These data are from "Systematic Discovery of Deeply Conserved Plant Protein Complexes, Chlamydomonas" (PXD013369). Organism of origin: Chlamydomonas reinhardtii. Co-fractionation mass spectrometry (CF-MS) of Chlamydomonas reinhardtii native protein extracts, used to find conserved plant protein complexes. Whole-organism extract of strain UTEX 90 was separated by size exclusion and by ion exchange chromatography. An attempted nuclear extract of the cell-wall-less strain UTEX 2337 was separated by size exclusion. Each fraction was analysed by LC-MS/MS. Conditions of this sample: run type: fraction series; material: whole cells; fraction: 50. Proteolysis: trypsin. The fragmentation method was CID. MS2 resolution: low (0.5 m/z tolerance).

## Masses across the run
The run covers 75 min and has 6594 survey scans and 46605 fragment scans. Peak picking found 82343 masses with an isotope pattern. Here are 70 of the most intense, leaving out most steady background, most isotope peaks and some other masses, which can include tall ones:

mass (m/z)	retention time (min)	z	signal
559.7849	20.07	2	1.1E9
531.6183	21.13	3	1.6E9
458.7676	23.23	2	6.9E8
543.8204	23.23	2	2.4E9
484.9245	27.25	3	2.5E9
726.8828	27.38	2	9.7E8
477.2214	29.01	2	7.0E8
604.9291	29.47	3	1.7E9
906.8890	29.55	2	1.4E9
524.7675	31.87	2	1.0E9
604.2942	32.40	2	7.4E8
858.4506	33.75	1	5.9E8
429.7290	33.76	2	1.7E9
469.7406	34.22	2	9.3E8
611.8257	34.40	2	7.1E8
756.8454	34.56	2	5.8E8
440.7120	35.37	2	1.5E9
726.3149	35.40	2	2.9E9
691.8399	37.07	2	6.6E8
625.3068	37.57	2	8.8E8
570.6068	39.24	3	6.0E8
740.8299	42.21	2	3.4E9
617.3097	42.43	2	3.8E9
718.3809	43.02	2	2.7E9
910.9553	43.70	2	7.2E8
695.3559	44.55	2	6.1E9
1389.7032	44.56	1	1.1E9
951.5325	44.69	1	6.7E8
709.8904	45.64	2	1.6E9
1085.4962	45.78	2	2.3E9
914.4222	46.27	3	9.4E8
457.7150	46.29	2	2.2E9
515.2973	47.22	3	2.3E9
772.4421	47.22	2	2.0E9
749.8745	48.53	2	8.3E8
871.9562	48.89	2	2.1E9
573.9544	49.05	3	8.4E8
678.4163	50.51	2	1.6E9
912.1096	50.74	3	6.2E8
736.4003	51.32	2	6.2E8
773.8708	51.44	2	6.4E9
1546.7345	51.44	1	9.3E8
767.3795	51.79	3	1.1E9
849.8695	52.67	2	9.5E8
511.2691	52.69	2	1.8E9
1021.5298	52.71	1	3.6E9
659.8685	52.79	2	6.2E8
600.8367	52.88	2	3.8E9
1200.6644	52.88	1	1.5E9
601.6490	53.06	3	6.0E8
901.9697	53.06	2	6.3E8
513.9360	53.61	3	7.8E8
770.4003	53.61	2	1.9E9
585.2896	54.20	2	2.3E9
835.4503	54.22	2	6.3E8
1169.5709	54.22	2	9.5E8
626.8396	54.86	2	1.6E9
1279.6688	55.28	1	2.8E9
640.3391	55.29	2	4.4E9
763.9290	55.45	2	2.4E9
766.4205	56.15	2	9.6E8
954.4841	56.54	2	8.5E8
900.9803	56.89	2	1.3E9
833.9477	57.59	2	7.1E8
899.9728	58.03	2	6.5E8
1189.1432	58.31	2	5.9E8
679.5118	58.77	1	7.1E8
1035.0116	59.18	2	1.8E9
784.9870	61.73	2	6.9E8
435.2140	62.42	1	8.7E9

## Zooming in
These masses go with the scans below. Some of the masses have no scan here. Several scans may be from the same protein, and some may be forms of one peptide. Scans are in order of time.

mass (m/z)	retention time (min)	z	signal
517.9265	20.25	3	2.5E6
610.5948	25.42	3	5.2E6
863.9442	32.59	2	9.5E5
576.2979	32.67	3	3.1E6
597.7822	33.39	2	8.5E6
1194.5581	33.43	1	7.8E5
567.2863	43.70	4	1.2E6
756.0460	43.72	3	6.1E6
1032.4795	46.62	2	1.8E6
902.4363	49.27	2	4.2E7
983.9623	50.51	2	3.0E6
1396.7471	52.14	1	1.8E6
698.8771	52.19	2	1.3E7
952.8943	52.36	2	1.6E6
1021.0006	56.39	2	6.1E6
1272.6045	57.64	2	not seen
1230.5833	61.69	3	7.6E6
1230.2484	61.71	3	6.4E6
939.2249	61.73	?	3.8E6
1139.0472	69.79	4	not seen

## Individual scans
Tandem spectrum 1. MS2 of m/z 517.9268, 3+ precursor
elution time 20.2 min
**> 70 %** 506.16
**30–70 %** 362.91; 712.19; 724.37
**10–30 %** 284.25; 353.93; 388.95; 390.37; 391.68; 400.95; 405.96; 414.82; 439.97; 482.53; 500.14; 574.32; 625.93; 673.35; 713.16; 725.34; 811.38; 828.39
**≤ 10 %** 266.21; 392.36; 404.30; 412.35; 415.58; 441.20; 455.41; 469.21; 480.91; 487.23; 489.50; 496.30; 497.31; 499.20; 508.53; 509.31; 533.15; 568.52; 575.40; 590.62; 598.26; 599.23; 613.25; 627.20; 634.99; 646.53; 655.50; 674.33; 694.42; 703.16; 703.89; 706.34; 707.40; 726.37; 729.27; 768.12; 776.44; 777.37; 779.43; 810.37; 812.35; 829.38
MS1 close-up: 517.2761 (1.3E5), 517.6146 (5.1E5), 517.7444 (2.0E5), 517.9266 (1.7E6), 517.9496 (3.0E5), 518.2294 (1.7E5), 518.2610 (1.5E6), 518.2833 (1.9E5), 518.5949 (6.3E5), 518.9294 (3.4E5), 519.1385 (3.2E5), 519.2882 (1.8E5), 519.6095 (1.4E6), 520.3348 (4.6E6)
Ions assigned: {"y2": 284.25, "y5": 627.20, "y6": 724.37, "y6++": 362.91, "y7++": 412.35, "y12++": 712.19, "b6": 729.27, "b7": 828.39, "b7++": 414.82, "b5-H2O": 598.26, "b7-H2O++": 405.96, "b11-H2O++": 625.93, "y6 iso1": 725.34, "b7 iso1": 829.38}
Top hit: QDEDKIVPIDDHK
Chance of being right: 99%
Competing matches: none

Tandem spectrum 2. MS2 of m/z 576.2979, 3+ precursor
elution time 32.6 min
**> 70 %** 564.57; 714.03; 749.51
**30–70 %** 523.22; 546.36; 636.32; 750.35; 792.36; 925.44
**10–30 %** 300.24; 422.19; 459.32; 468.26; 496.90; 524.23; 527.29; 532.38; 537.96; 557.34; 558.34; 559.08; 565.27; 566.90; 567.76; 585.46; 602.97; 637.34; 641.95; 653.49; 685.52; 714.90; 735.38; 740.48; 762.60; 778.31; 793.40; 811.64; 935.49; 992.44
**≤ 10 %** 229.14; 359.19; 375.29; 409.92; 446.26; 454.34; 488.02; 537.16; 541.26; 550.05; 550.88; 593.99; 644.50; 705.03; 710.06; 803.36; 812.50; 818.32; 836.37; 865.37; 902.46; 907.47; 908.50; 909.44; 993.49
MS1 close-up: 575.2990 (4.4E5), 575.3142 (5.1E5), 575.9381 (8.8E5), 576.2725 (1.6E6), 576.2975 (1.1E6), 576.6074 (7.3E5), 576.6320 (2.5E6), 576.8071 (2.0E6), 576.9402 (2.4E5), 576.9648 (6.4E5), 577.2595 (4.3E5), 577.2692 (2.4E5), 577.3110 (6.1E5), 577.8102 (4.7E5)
Ions assigned: {"y4": 422.19, "y5": 523.22, "y6": 636.32, "y8": 792.36, "y9++": 446.26, "y11++": 532.38, "y14++": 714.03, "y15++": 749.51, "b8": 836.37, "b9": 935.49, "b9++": 468.26, "b11++": 546.36, "b12++": 602.97, "b13++": 653.49, "b15++": 762.60, "b8-H2O": 818.32, "b9-H2O++": 459.32, "b12-H2O++": 593.99, "b13-H2O++": 644.50, "b14-H2O++": 710.06, "y10++ or b10++": 496.90, "y7 or b7": 735.38, "b10 or y10": 992.44, "y5 iso1": 524.23, "y6 iso1": 637.34, "y8 iso1": 793.40}
Top hit: TQAHPEATVGVLTMSGK
Chance of being right: 99%
Competing matches: none

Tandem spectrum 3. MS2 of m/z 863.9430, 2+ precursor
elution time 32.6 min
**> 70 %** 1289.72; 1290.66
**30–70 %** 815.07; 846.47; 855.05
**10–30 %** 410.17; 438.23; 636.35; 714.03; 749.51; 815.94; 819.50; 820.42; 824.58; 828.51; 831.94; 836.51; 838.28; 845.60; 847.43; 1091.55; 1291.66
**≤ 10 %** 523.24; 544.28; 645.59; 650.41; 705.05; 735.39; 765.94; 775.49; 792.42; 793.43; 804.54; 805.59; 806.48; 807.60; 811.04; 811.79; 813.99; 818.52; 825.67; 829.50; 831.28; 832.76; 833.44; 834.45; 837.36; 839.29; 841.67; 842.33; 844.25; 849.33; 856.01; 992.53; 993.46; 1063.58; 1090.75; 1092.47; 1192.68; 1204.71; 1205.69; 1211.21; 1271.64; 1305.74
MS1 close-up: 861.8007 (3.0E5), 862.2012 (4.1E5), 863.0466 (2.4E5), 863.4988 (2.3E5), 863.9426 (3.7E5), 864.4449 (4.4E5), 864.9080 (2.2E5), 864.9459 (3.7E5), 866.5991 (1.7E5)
Same neutral mass as scan 2, in a different charge state and at about the same time. Recurring here: scan 2's b8, y5, y8, y14++ and y15++.
Ions assigned: {"y5": 523.24, "y8": 792.42, "y12": 1192.68, "y13": 1289.72, "y14++": 714.03, "y15++": 749.51, "b4": 438.23, "b8": 836.51, "b11": 1091.55, "b12": 1204.71, "b13": 1305.74, "y8-NH3": 775.49, "y13-H2O": 1271.64, "y14-H2O++": 705.05, "b8-H2O": 818.52, "y6 or a6": 636.35, "y10 or b10": 992.53, "precursor-H2O++": 855.05, "b8 iso1": 837.36, "b11 iso1": 1092.47, "b12 iso1": 1205.69, "y13 iso1": 1290.66}
Top hit: TQAHPEATVGVLTMSGK
Chance of being right: 99%
Competing matches: none

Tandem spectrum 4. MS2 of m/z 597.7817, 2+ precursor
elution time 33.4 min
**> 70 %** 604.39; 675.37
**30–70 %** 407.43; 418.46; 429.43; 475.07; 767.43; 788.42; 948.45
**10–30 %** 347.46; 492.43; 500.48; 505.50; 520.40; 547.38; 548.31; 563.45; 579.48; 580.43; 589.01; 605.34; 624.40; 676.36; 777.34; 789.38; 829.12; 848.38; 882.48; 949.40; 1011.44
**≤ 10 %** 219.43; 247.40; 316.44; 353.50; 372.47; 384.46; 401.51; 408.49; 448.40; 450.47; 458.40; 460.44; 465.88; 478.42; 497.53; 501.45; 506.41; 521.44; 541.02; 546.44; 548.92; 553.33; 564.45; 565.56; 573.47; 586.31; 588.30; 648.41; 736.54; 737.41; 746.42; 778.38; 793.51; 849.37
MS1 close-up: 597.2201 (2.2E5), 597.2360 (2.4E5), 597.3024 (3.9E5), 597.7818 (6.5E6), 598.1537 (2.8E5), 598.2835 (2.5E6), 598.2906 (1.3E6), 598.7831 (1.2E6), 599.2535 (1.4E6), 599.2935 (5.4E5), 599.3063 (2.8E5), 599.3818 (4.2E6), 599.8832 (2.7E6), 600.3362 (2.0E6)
Ions assigned: {"y3": 347.46, "y4": 418.46, "y5": 547.38, "y6": 604.39, "y7": 675.37, "y8": 788.42, "y9": 948.45, "y9++": 475.07, "b2": 247.40, "b3": 407.43, "b4": 520.40, "b6": 648.41, "b7": 777.34, "b8": 848.38, "y6-H2O": 586.31, "b5-H2O": 573.47, "a2": 219.43, "a4": 492.43, "a5": 563.45, "precursor-H2O++": 589.01, "b3 iso1": 408.49, "b4 iso1": 521.44, "y6 iso1": 605.34, "y7 iso1": 676.36, "b7 iso1": 778.38, "y8 iso1": 789.38, "b8 iso1": 849.37, "y9 iso1": 949.40}
Top hit: VFC(+57.02)IAGEAGDR
Chance of being right: 99%
Competing matches: none

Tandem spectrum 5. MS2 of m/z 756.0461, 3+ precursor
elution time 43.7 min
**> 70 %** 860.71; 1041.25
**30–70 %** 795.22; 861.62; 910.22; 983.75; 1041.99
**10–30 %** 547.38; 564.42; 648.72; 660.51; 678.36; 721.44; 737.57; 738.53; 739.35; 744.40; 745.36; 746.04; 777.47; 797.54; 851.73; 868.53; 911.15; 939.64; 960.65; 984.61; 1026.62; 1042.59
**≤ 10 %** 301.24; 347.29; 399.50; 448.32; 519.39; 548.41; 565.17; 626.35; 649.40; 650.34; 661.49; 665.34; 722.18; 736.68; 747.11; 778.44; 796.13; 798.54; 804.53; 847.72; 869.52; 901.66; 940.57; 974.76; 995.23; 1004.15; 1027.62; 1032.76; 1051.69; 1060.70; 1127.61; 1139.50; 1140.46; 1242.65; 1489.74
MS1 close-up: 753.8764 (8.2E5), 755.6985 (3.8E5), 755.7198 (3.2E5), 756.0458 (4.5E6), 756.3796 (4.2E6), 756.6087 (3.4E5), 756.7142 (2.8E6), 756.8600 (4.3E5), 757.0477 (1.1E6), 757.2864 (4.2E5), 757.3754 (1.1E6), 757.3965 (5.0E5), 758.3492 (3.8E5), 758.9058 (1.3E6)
Ions assigned: {"y3": 347.29, "y6": 660.51, "y7": 797.54, "y7++": 399.50, "y8": 868.53, "y9": 939.64, "y10": 1026.62, "y11": 1127.61, "y11++": 564.42, "y12": 1242.65, "y13++": 665.34, "y14": 1489.74, "y14++": 745.36, "y15++": 795.22, "y16++": 860.71, "y17++": 910.22, "y18++": 983.75, "y19++": 1041.25, "b3": 301.24, "b4": 448.32, "b5": 547.38, "b6": 678.36, "b7": 777.47, "b10": 1139.50, "b16++": 847.72, "b18++": 960.65, "b19++": 1004.15, "b20++": 1060.70, "b19-H2O++": 995.23, "b20-H2O++": 1051.69, "a5": 519.39, "b5 iso1": 548.41, "y6 iso1": 661.49, "y7 iso1": 798.54, "y8 iso1": 869.52, "y9 iso1": 940.57, "y10 iso1": 1027.62, "b10 iso1": 1140.46}
Top hit: GKDFVMVC(+57.02)SDTSAAHSIISIK
Chance of being right: 99%
Competing matches: none

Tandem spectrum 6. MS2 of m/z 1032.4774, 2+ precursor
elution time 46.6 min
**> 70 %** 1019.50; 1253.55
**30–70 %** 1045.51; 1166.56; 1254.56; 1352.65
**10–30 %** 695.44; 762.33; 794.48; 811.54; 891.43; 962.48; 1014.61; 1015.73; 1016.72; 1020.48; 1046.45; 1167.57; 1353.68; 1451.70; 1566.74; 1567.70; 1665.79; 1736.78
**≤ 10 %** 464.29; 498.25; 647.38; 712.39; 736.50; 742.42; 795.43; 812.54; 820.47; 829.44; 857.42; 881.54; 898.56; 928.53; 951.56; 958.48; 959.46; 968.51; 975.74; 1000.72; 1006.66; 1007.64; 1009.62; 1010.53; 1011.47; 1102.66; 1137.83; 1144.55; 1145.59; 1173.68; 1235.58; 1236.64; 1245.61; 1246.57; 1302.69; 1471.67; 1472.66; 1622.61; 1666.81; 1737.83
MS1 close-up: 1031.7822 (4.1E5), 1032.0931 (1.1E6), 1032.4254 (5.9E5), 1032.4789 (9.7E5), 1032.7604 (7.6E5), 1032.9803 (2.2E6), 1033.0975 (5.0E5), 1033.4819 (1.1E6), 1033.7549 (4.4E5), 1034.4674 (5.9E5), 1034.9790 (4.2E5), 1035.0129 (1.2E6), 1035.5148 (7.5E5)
Ions assigned: {"y5": 647.38, "y6": 762.33, "y7": 891.43, "y8": 962.48, "y9": 1019.50, "y10": 1166.56, "y11": 1253.55, "y12": 1352.65, "y13": 1451.70, "y14": 1566.74, "y15": 1665.79, "y16": 1736.78, "y18++": 975.74, "b5": 498.25, "b7": 712.39, "b8": 811.54, "b9": 898.56, "b10": 1045.51, "b11": 1102.66, "b12": 1173.68, "b13": 1302.69, "y11-H2O": 1235.58, "b7-NH3": 695.44, "b8-NH3": 794.48, "b9-NH3": 881.54, "b8-NH3 iso1": 795.43, "b8 iso1": 812.54, "y9 iso1": 1020.48, "b10 iso1": 1046.45, "y10 iso1": 1167.57, "y11 iso1": 1254.56, "y12 iso1": 1353.68, "y14 iso1": 1567.70, "y15 iso1": 1666.81, "y16 iso1": 1737.83}
Top hit: NNVAVDVVSFGAEDENQEK
Chance of being right: 99%
Competing matches: none

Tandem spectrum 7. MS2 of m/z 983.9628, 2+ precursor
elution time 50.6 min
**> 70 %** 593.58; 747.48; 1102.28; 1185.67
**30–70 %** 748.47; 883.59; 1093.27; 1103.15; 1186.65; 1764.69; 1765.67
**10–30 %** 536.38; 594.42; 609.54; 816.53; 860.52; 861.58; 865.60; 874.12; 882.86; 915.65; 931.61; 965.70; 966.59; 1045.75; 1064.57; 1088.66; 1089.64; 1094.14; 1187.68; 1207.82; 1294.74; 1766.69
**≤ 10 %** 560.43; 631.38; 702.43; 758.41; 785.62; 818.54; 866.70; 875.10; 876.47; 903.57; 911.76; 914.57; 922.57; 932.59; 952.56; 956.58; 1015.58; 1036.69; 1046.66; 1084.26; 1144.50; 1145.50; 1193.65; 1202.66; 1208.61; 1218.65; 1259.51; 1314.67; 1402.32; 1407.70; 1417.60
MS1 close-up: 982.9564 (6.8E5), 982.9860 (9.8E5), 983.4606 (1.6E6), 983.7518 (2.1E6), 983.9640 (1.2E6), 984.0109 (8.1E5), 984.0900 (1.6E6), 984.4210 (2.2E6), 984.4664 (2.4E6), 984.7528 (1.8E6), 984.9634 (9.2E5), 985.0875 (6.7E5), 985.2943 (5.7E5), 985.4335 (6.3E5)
Ions assigned: {"y5": 560.43, "y6": 631.38, "y7": 702.43, "y8": 865.60, "y10": 1064.57, "y11": 1193.65, "y12": 1294.74, "y16++": 911.76, "b10": 1102.28, "b13": 1407.70, "y8 iso1": 866.70, "b10 iso1": 1103.15}
Top hit: GSFFAYTEAQYAAGENIK
Chance of being right: 90%
Competing matches: none

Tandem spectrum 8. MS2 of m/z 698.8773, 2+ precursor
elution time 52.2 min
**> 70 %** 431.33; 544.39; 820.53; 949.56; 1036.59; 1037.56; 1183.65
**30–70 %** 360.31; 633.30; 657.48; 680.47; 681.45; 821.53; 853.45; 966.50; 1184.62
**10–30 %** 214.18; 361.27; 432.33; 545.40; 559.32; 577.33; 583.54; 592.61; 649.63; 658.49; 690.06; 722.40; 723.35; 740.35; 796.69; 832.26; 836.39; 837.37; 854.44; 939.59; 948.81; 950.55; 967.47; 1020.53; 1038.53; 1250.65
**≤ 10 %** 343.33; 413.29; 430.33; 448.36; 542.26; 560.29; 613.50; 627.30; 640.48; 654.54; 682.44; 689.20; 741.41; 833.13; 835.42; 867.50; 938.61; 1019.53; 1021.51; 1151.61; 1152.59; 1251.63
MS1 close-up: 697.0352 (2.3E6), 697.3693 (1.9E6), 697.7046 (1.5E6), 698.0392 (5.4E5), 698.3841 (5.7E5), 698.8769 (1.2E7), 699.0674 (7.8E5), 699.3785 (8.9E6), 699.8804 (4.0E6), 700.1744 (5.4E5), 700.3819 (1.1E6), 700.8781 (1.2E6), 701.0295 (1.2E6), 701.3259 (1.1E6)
Ions assigned: {"y3": 360.31, "y4": 431.33, "y5": 544.39, "y6": 657.48, "y7": 820.53, "y8": 949.56, "y9": 1036.59, "y10": 1183.65, "y10++": 592.61, "y11++": 649.63, "b2": 214.18, "b3": 361.27, "b4": 448.36, "b5": 577.33, "b6": 740.35, "b7": 853.45, "b8": 966.50, "b10": 1151.61, "b11": 1250.65, "y4-H2O": 413.29, "y10-H2O++": 583.54, "b4-H2O": 430.33, "b5-H2O": 559.32, "b6-H2O": 722.40, "b6-NH3": 723.35, "b7-H2O": 835.42, "b7-NH3": 836.39, "b9-NH3": 1020.53, "y3-NH3 or b3-H2O": 343.33, "y6-NH3 or y11-H2O++": 640.48, "precursor-H2O++": 690.06, "y4 iso1": 432.33, "y5 iso1": 545.40, "y6 iso1": 658.49, "b6 iso1": 741.41, "y7 iso1": 821.53, "b7-NH3 iso1": 837.37, "b7 iso1": 854.44, "y8 iso1": 950.55, "b8 iso1": 967.47, "b9-NH3 iso1": 1021.51, "b10 iso1": 1152.59, "y10 iso1": 1184.62, "b11 iso1": 1251.63}
Top hit: VNFSEYIIANVK
Chance of being right: 99%
Competing matches: none

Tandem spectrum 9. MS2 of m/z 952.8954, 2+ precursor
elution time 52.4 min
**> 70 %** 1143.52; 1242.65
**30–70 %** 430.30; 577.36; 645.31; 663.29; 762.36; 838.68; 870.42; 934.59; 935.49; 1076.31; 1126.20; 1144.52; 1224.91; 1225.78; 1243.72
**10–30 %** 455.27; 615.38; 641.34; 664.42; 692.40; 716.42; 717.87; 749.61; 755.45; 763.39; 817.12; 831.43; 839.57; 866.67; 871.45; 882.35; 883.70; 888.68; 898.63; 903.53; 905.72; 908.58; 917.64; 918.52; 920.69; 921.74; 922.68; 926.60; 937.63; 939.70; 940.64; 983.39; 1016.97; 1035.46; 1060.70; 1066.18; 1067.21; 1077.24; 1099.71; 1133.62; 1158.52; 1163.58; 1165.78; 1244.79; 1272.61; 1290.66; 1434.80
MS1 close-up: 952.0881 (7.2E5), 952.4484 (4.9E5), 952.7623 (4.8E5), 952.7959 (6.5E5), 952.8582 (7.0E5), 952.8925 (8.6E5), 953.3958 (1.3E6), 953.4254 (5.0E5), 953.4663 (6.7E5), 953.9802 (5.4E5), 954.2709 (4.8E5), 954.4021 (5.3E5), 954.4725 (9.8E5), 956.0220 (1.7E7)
Ions assigned: {"y5": 641.34, "y6": 755.45, "y7": 870.42, "y8": 983.39, "y9": 1143.52, "y10": 1242.65, "y14++": 866.67, "b5": 663.29, "b6": 762.36, "b8": 1035.46, "b5-H2O": 645.31, "b5 iso1": 664.42, "b6 iso1": 763.39, "y7 iso1": 871.45, "y9 iso1": 1144.52, "y10 iso1": 1243.72}
Top hit: (+42.01)-MEC(+57.02)TVVC(+57.02)IDNSEYSR
Chance of being right: 99%
Competing matches: none

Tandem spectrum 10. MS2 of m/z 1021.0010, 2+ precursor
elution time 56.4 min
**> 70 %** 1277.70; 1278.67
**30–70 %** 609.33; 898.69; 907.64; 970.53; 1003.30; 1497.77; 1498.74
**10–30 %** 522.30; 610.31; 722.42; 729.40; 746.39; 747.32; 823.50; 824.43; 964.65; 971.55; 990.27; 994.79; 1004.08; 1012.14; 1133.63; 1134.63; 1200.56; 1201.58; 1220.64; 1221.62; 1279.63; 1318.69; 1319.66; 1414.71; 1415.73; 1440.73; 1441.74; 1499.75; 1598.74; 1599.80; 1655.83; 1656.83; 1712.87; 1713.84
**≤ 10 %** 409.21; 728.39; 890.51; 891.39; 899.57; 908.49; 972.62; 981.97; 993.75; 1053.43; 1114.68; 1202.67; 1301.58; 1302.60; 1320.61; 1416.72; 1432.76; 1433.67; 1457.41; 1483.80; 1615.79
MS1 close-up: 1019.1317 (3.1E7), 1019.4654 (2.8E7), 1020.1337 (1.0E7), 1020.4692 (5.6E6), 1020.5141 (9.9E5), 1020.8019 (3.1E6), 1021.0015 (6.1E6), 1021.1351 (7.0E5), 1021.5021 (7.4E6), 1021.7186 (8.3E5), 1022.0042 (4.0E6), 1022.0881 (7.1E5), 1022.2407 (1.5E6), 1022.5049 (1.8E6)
Ions assigned: {"y3": 409.21, "y4": 522.30, "y5": 609.33, "y6": 722.42, "y7": 823.50, "y8": 970.53, "y9": 1133.63, "y10": 1220.64, "y11": 1277.70, "y12": 1440.73, "y13": 1497.77, "y14": 1598.74, "y15": 1655.83, "y16": 1712.87, "y17++": 907.64, "y18++": 964.65, "b13": 1319.66, "b14": 1432.76, "y17-H2O++": 898.69, "b8-H2O": 746.39, "b8-NH3": 747.32, "b10-H2O": 890.51, "b11-H2O": 1053.43, "b12-H2O": 1200.56, "b12-NH3": 1201.58, "b13-H2O": 1301.58, "b13-NH3": 1302.60, "b14-H2O": 1414.71, "b14-NH3": 1415.73, "b16-NH3": 1615.79, "precursor-H2O++": 1012.14, "y5 iso1": 610.31, "y7 iso1": 824.43, "y8 iso1": 971.55, "y9 iso1": 1134.63, "y10 iso1": 1221.62, "y11 iso1": 1278.67, "b13 iso1": 1320.61, "b14-NH3 iso1": 1416.72, "b14 iso1": 1433.67, "y12 iso1": 1441.74, "y13 iso1": 1498.74, "y14 iso1": 1599.80, "y15 iso1": 1656.83}
Top hit: INTGGTGYGSYFTLSLFDK
Chance of being right: 99%
Competing matches: none

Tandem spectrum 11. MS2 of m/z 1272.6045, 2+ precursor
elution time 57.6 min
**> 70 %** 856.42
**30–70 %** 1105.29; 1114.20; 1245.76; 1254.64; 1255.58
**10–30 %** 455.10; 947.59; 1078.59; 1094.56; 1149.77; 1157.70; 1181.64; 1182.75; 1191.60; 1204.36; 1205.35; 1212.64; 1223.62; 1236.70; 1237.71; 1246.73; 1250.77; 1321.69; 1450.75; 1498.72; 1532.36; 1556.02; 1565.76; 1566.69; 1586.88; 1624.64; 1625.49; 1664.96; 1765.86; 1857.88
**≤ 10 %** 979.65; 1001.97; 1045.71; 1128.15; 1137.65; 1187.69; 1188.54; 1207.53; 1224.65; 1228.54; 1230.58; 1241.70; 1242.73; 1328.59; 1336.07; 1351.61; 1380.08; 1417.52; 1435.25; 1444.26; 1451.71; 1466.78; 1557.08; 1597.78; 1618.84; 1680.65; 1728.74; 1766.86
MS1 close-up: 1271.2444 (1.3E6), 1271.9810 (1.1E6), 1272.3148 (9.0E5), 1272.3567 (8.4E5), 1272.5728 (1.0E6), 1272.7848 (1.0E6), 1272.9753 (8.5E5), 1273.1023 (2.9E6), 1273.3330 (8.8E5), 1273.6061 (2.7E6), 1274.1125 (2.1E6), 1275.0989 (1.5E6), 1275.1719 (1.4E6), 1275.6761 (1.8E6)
Ions assigned: {"y9": 947.59, "y10": 1078.59, "y12": 1250.77, "y13": 1321.69, "y14": 1450.75, "y15": 1565.76, "y16": 1664.96, "y17": 1765.86, "y20++": 1045.71, "y21++": 1114.20, "y22++": 1207.53, "b3": 455.10, "b8": 979.65, "b9": 1094.56, "b10": 1223.62, "b13": 1466.78, "b14": 1597.78, "b15": 1728.74, "b16": 1857.88, "y21-H2O++": 1105.29, "b10 iso1": 1224.65, "y14 iso1": 1451.71, "y15 iso1": 1566.69, "y17 iso1": 1766.86}
Top hit: MWHPNLTVDEATAMMEAGIAEVK
Chance of being right: 99%
Competing matches: none

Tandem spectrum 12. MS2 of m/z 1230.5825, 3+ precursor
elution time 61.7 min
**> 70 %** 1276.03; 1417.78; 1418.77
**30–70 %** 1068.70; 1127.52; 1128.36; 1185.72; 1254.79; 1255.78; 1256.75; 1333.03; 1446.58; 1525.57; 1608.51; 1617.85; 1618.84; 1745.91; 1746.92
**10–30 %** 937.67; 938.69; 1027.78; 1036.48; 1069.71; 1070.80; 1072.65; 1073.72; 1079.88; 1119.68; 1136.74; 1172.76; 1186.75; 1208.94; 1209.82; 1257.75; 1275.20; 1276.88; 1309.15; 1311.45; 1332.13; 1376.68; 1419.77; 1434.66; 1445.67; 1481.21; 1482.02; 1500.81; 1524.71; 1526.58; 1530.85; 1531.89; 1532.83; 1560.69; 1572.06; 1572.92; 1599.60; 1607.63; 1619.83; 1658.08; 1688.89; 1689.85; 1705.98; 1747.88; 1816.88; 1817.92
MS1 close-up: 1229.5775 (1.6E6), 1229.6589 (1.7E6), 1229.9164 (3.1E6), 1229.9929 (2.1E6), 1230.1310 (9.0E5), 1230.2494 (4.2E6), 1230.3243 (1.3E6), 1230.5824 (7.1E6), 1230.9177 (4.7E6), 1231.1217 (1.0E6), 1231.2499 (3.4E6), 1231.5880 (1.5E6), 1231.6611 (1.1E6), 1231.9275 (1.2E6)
Ions assigned: {"y8": 937.67, "y9": 1068.70, "y10": 1254.79, "y11": 1417.78, "y12": 1530.85, "y13": 1617.85, "y14": 1688.89, "y15": 1745.91, "y16": 1816.88, "b13": 1500.81, "b19++": 1036.48, "b21++": 1136.74, "b23++": 1311.45, "b24++": 1376.68, "b30-H2O++": 1705.98, "y8 iso1": 938.69, "y9 iso1": 1069.71, "y10 iso1": 1255.78, "y11 iso1": 1418.77, "y12 iso1": 1531.89, "y13 iso1": 1618.84, "y14 iso1": 1689.85, "y15 iso1": 1746.92, "y16 iso1": 1817.92}
Top hit: SSPYHC(+57.02)N(+0.98)LLLAGWDEQAGASLYWMDYLATLNK at M+1
Chance of being right: 35%
Competing matches: SSPYHC(+57.02)NLLLAGWDEQ(+0.98)AGASLYWMDYLATLNK at M+1, probability 35%; SSPYHC(+57.02)NLLLAGWDEQAGASLYWMDYLATLNK at M+2, probability 15%

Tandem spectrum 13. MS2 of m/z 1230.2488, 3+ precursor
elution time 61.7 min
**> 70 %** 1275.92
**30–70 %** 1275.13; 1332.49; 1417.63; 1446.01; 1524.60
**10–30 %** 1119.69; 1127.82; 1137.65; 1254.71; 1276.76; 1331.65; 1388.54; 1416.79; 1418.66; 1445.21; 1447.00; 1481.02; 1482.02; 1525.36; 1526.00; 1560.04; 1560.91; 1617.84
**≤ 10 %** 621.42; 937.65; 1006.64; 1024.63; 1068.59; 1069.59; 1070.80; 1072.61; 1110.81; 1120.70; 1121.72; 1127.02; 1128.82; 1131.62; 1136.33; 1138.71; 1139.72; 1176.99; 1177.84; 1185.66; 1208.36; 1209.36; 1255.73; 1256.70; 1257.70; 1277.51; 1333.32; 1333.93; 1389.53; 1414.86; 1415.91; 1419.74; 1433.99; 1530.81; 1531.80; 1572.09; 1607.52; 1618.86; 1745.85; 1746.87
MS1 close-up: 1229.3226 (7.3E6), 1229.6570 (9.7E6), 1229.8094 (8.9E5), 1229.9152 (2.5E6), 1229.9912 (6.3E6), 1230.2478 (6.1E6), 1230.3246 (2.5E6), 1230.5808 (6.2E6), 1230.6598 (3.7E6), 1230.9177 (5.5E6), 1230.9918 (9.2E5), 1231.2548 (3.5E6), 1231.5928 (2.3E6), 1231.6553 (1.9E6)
Ions assigned: {"y8": 937.65, "y9": 1068.59, "y10": 1254.71, "y11": 1417.63, "y12": 1530.81, "y13": 1617.84, "y15": 1745.85, "b9": 1072.61, "b10": 1185.66, "b21++": 1136.33, "b25++": 1433.99, "b27++": 1572.09, "b28++": 1607.52, "y9 iso1": 1069.59, "y10 iso1": 1255.73, "y11 iso1": 1418.66, "y12 iso1": 1531.80, "y13 iso1": 1618.86, "y15 iso1": 1746.87}
Top hit: SSPYHC(+57.02)NLLLAGWDEQAGASLYWMDYLATLNK at M+1
Chance of being right: 90%
Competing matches: none

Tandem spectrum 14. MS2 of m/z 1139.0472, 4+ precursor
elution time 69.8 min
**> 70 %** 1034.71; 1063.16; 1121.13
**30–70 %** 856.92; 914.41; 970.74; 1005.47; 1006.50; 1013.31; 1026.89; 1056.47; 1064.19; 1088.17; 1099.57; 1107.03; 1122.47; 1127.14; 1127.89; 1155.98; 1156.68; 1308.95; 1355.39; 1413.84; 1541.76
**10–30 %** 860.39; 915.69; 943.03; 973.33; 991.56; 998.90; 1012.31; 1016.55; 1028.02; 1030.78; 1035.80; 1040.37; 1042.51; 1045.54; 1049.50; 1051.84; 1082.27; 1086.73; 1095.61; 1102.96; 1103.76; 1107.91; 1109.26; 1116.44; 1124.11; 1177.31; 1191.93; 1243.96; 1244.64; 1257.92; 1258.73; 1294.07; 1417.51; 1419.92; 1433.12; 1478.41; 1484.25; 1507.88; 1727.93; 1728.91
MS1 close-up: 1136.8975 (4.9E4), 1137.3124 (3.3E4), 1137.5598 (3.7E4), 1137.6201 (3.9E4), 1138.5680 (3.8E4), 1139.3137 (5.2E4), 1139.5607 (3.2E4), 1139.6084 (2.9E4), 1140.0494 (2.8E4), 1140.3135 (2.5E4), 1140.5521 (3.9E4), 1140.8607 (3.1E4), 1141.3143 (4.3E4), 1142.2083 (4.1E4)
Ions assigned: no assignments
Top hit: no peptide assigned

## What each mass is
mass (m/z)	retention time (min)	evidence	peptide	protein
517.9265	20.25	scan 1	QDEDKIVPIDDHK	Proteasome subunit beta (A8JAI8)
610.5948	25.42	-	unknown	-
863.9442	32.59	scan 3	TQAHPEATVGVLTMSGK	26S proteasome non-ATPase regulatory subunit 4 homolog (A0A2K3CTP8)
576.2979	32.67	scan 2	TQAHPEATVGVLTMSGK	26S proteasome non-ATPase regulatory subunit 4 homolog (A0A2K3CTP8)
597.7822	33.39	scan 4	VFC(+57.02)IAGEAGDR	Proteasome subunit beta (A8JAI8)
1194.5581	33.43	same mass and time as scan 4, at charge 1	VFC(+57.02)IAGEAGDR	Proteasome subunit beta (A8JAI8)
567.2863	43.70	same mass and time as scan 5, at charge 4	GKDFVMVC(+57.02)SDTSAAHSIISIK	Proteasome subunit beta (A8JAI8)
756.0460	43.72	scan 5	GKDFVMVC(+57.02)SDTSAAHSIISIK	Proteasome subunit beta (A8JAI8)
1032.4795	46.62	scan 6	NNVAVDVVSFGAEDENQEK	26S proteasome non-ATPase regulatory subunit 4 homolog (A0A2K3CTP8)
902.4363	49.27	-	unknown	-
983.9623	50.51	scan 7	GSFFAYTEAQYAAGENIK	Uncharacterized protein (A0A2K3DCJ3)
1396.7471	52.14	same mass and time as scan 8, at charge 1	VNFSEYIIANVK	Proteasome subunit beta (A8JAI8)
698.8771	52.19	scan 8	VNFSEYIIANVK	Proteasome subunit beta (A8JAI8)
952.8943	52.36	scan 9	(+42.01)-MEC(+57.02)TVVC(+57.02)IDNSEYSR	26S proteasome non-ATPase regulatory subunit 4 homolog (A0A2K3CTP8)
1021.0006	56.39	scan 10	INTGGTGYGSYFTLSLFDK	Proteasome subunit beta (A8JAI8)
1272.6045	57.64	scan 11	MWHPNLTVDEATAMMEAGIAEVK	Proteasome subunit beta (A8JAI8)
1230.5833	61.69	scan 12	SSPYHC(+57.02)N(+0.98)LLLAGWDEQAGASLYWMDYLATLNK at M+1 (uncertain)	Proteasome subunit beta (A8JAI8)
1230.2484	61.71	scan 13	SSPYHC(+57.02)NLLLAGWDEQAGASLYWMDYLATLNK at M+1	Proteasome subunit beta (A8JAI8)
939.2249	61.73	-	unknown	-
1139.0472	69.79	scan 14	unknown	-

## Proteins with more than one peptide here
- Scans 1, 4, 5, 8, 10, 11, 12 and 13: 7 peptides of Proteasome subunit beta (CHLRE_14g610950v5, A8JAI8). These scans cover residues 9-65 and 94-167 of its 193 residues.
- Scans 2, 3, 6 and 9: 3 peptides of 26S proteasome non-ATPase regulatory subunit 4 homolog (CHLRE_16g663500v5, A0A2K3CTP8). These scans cover residues 1-15, 39-55 and 133-151 of its 386 residues.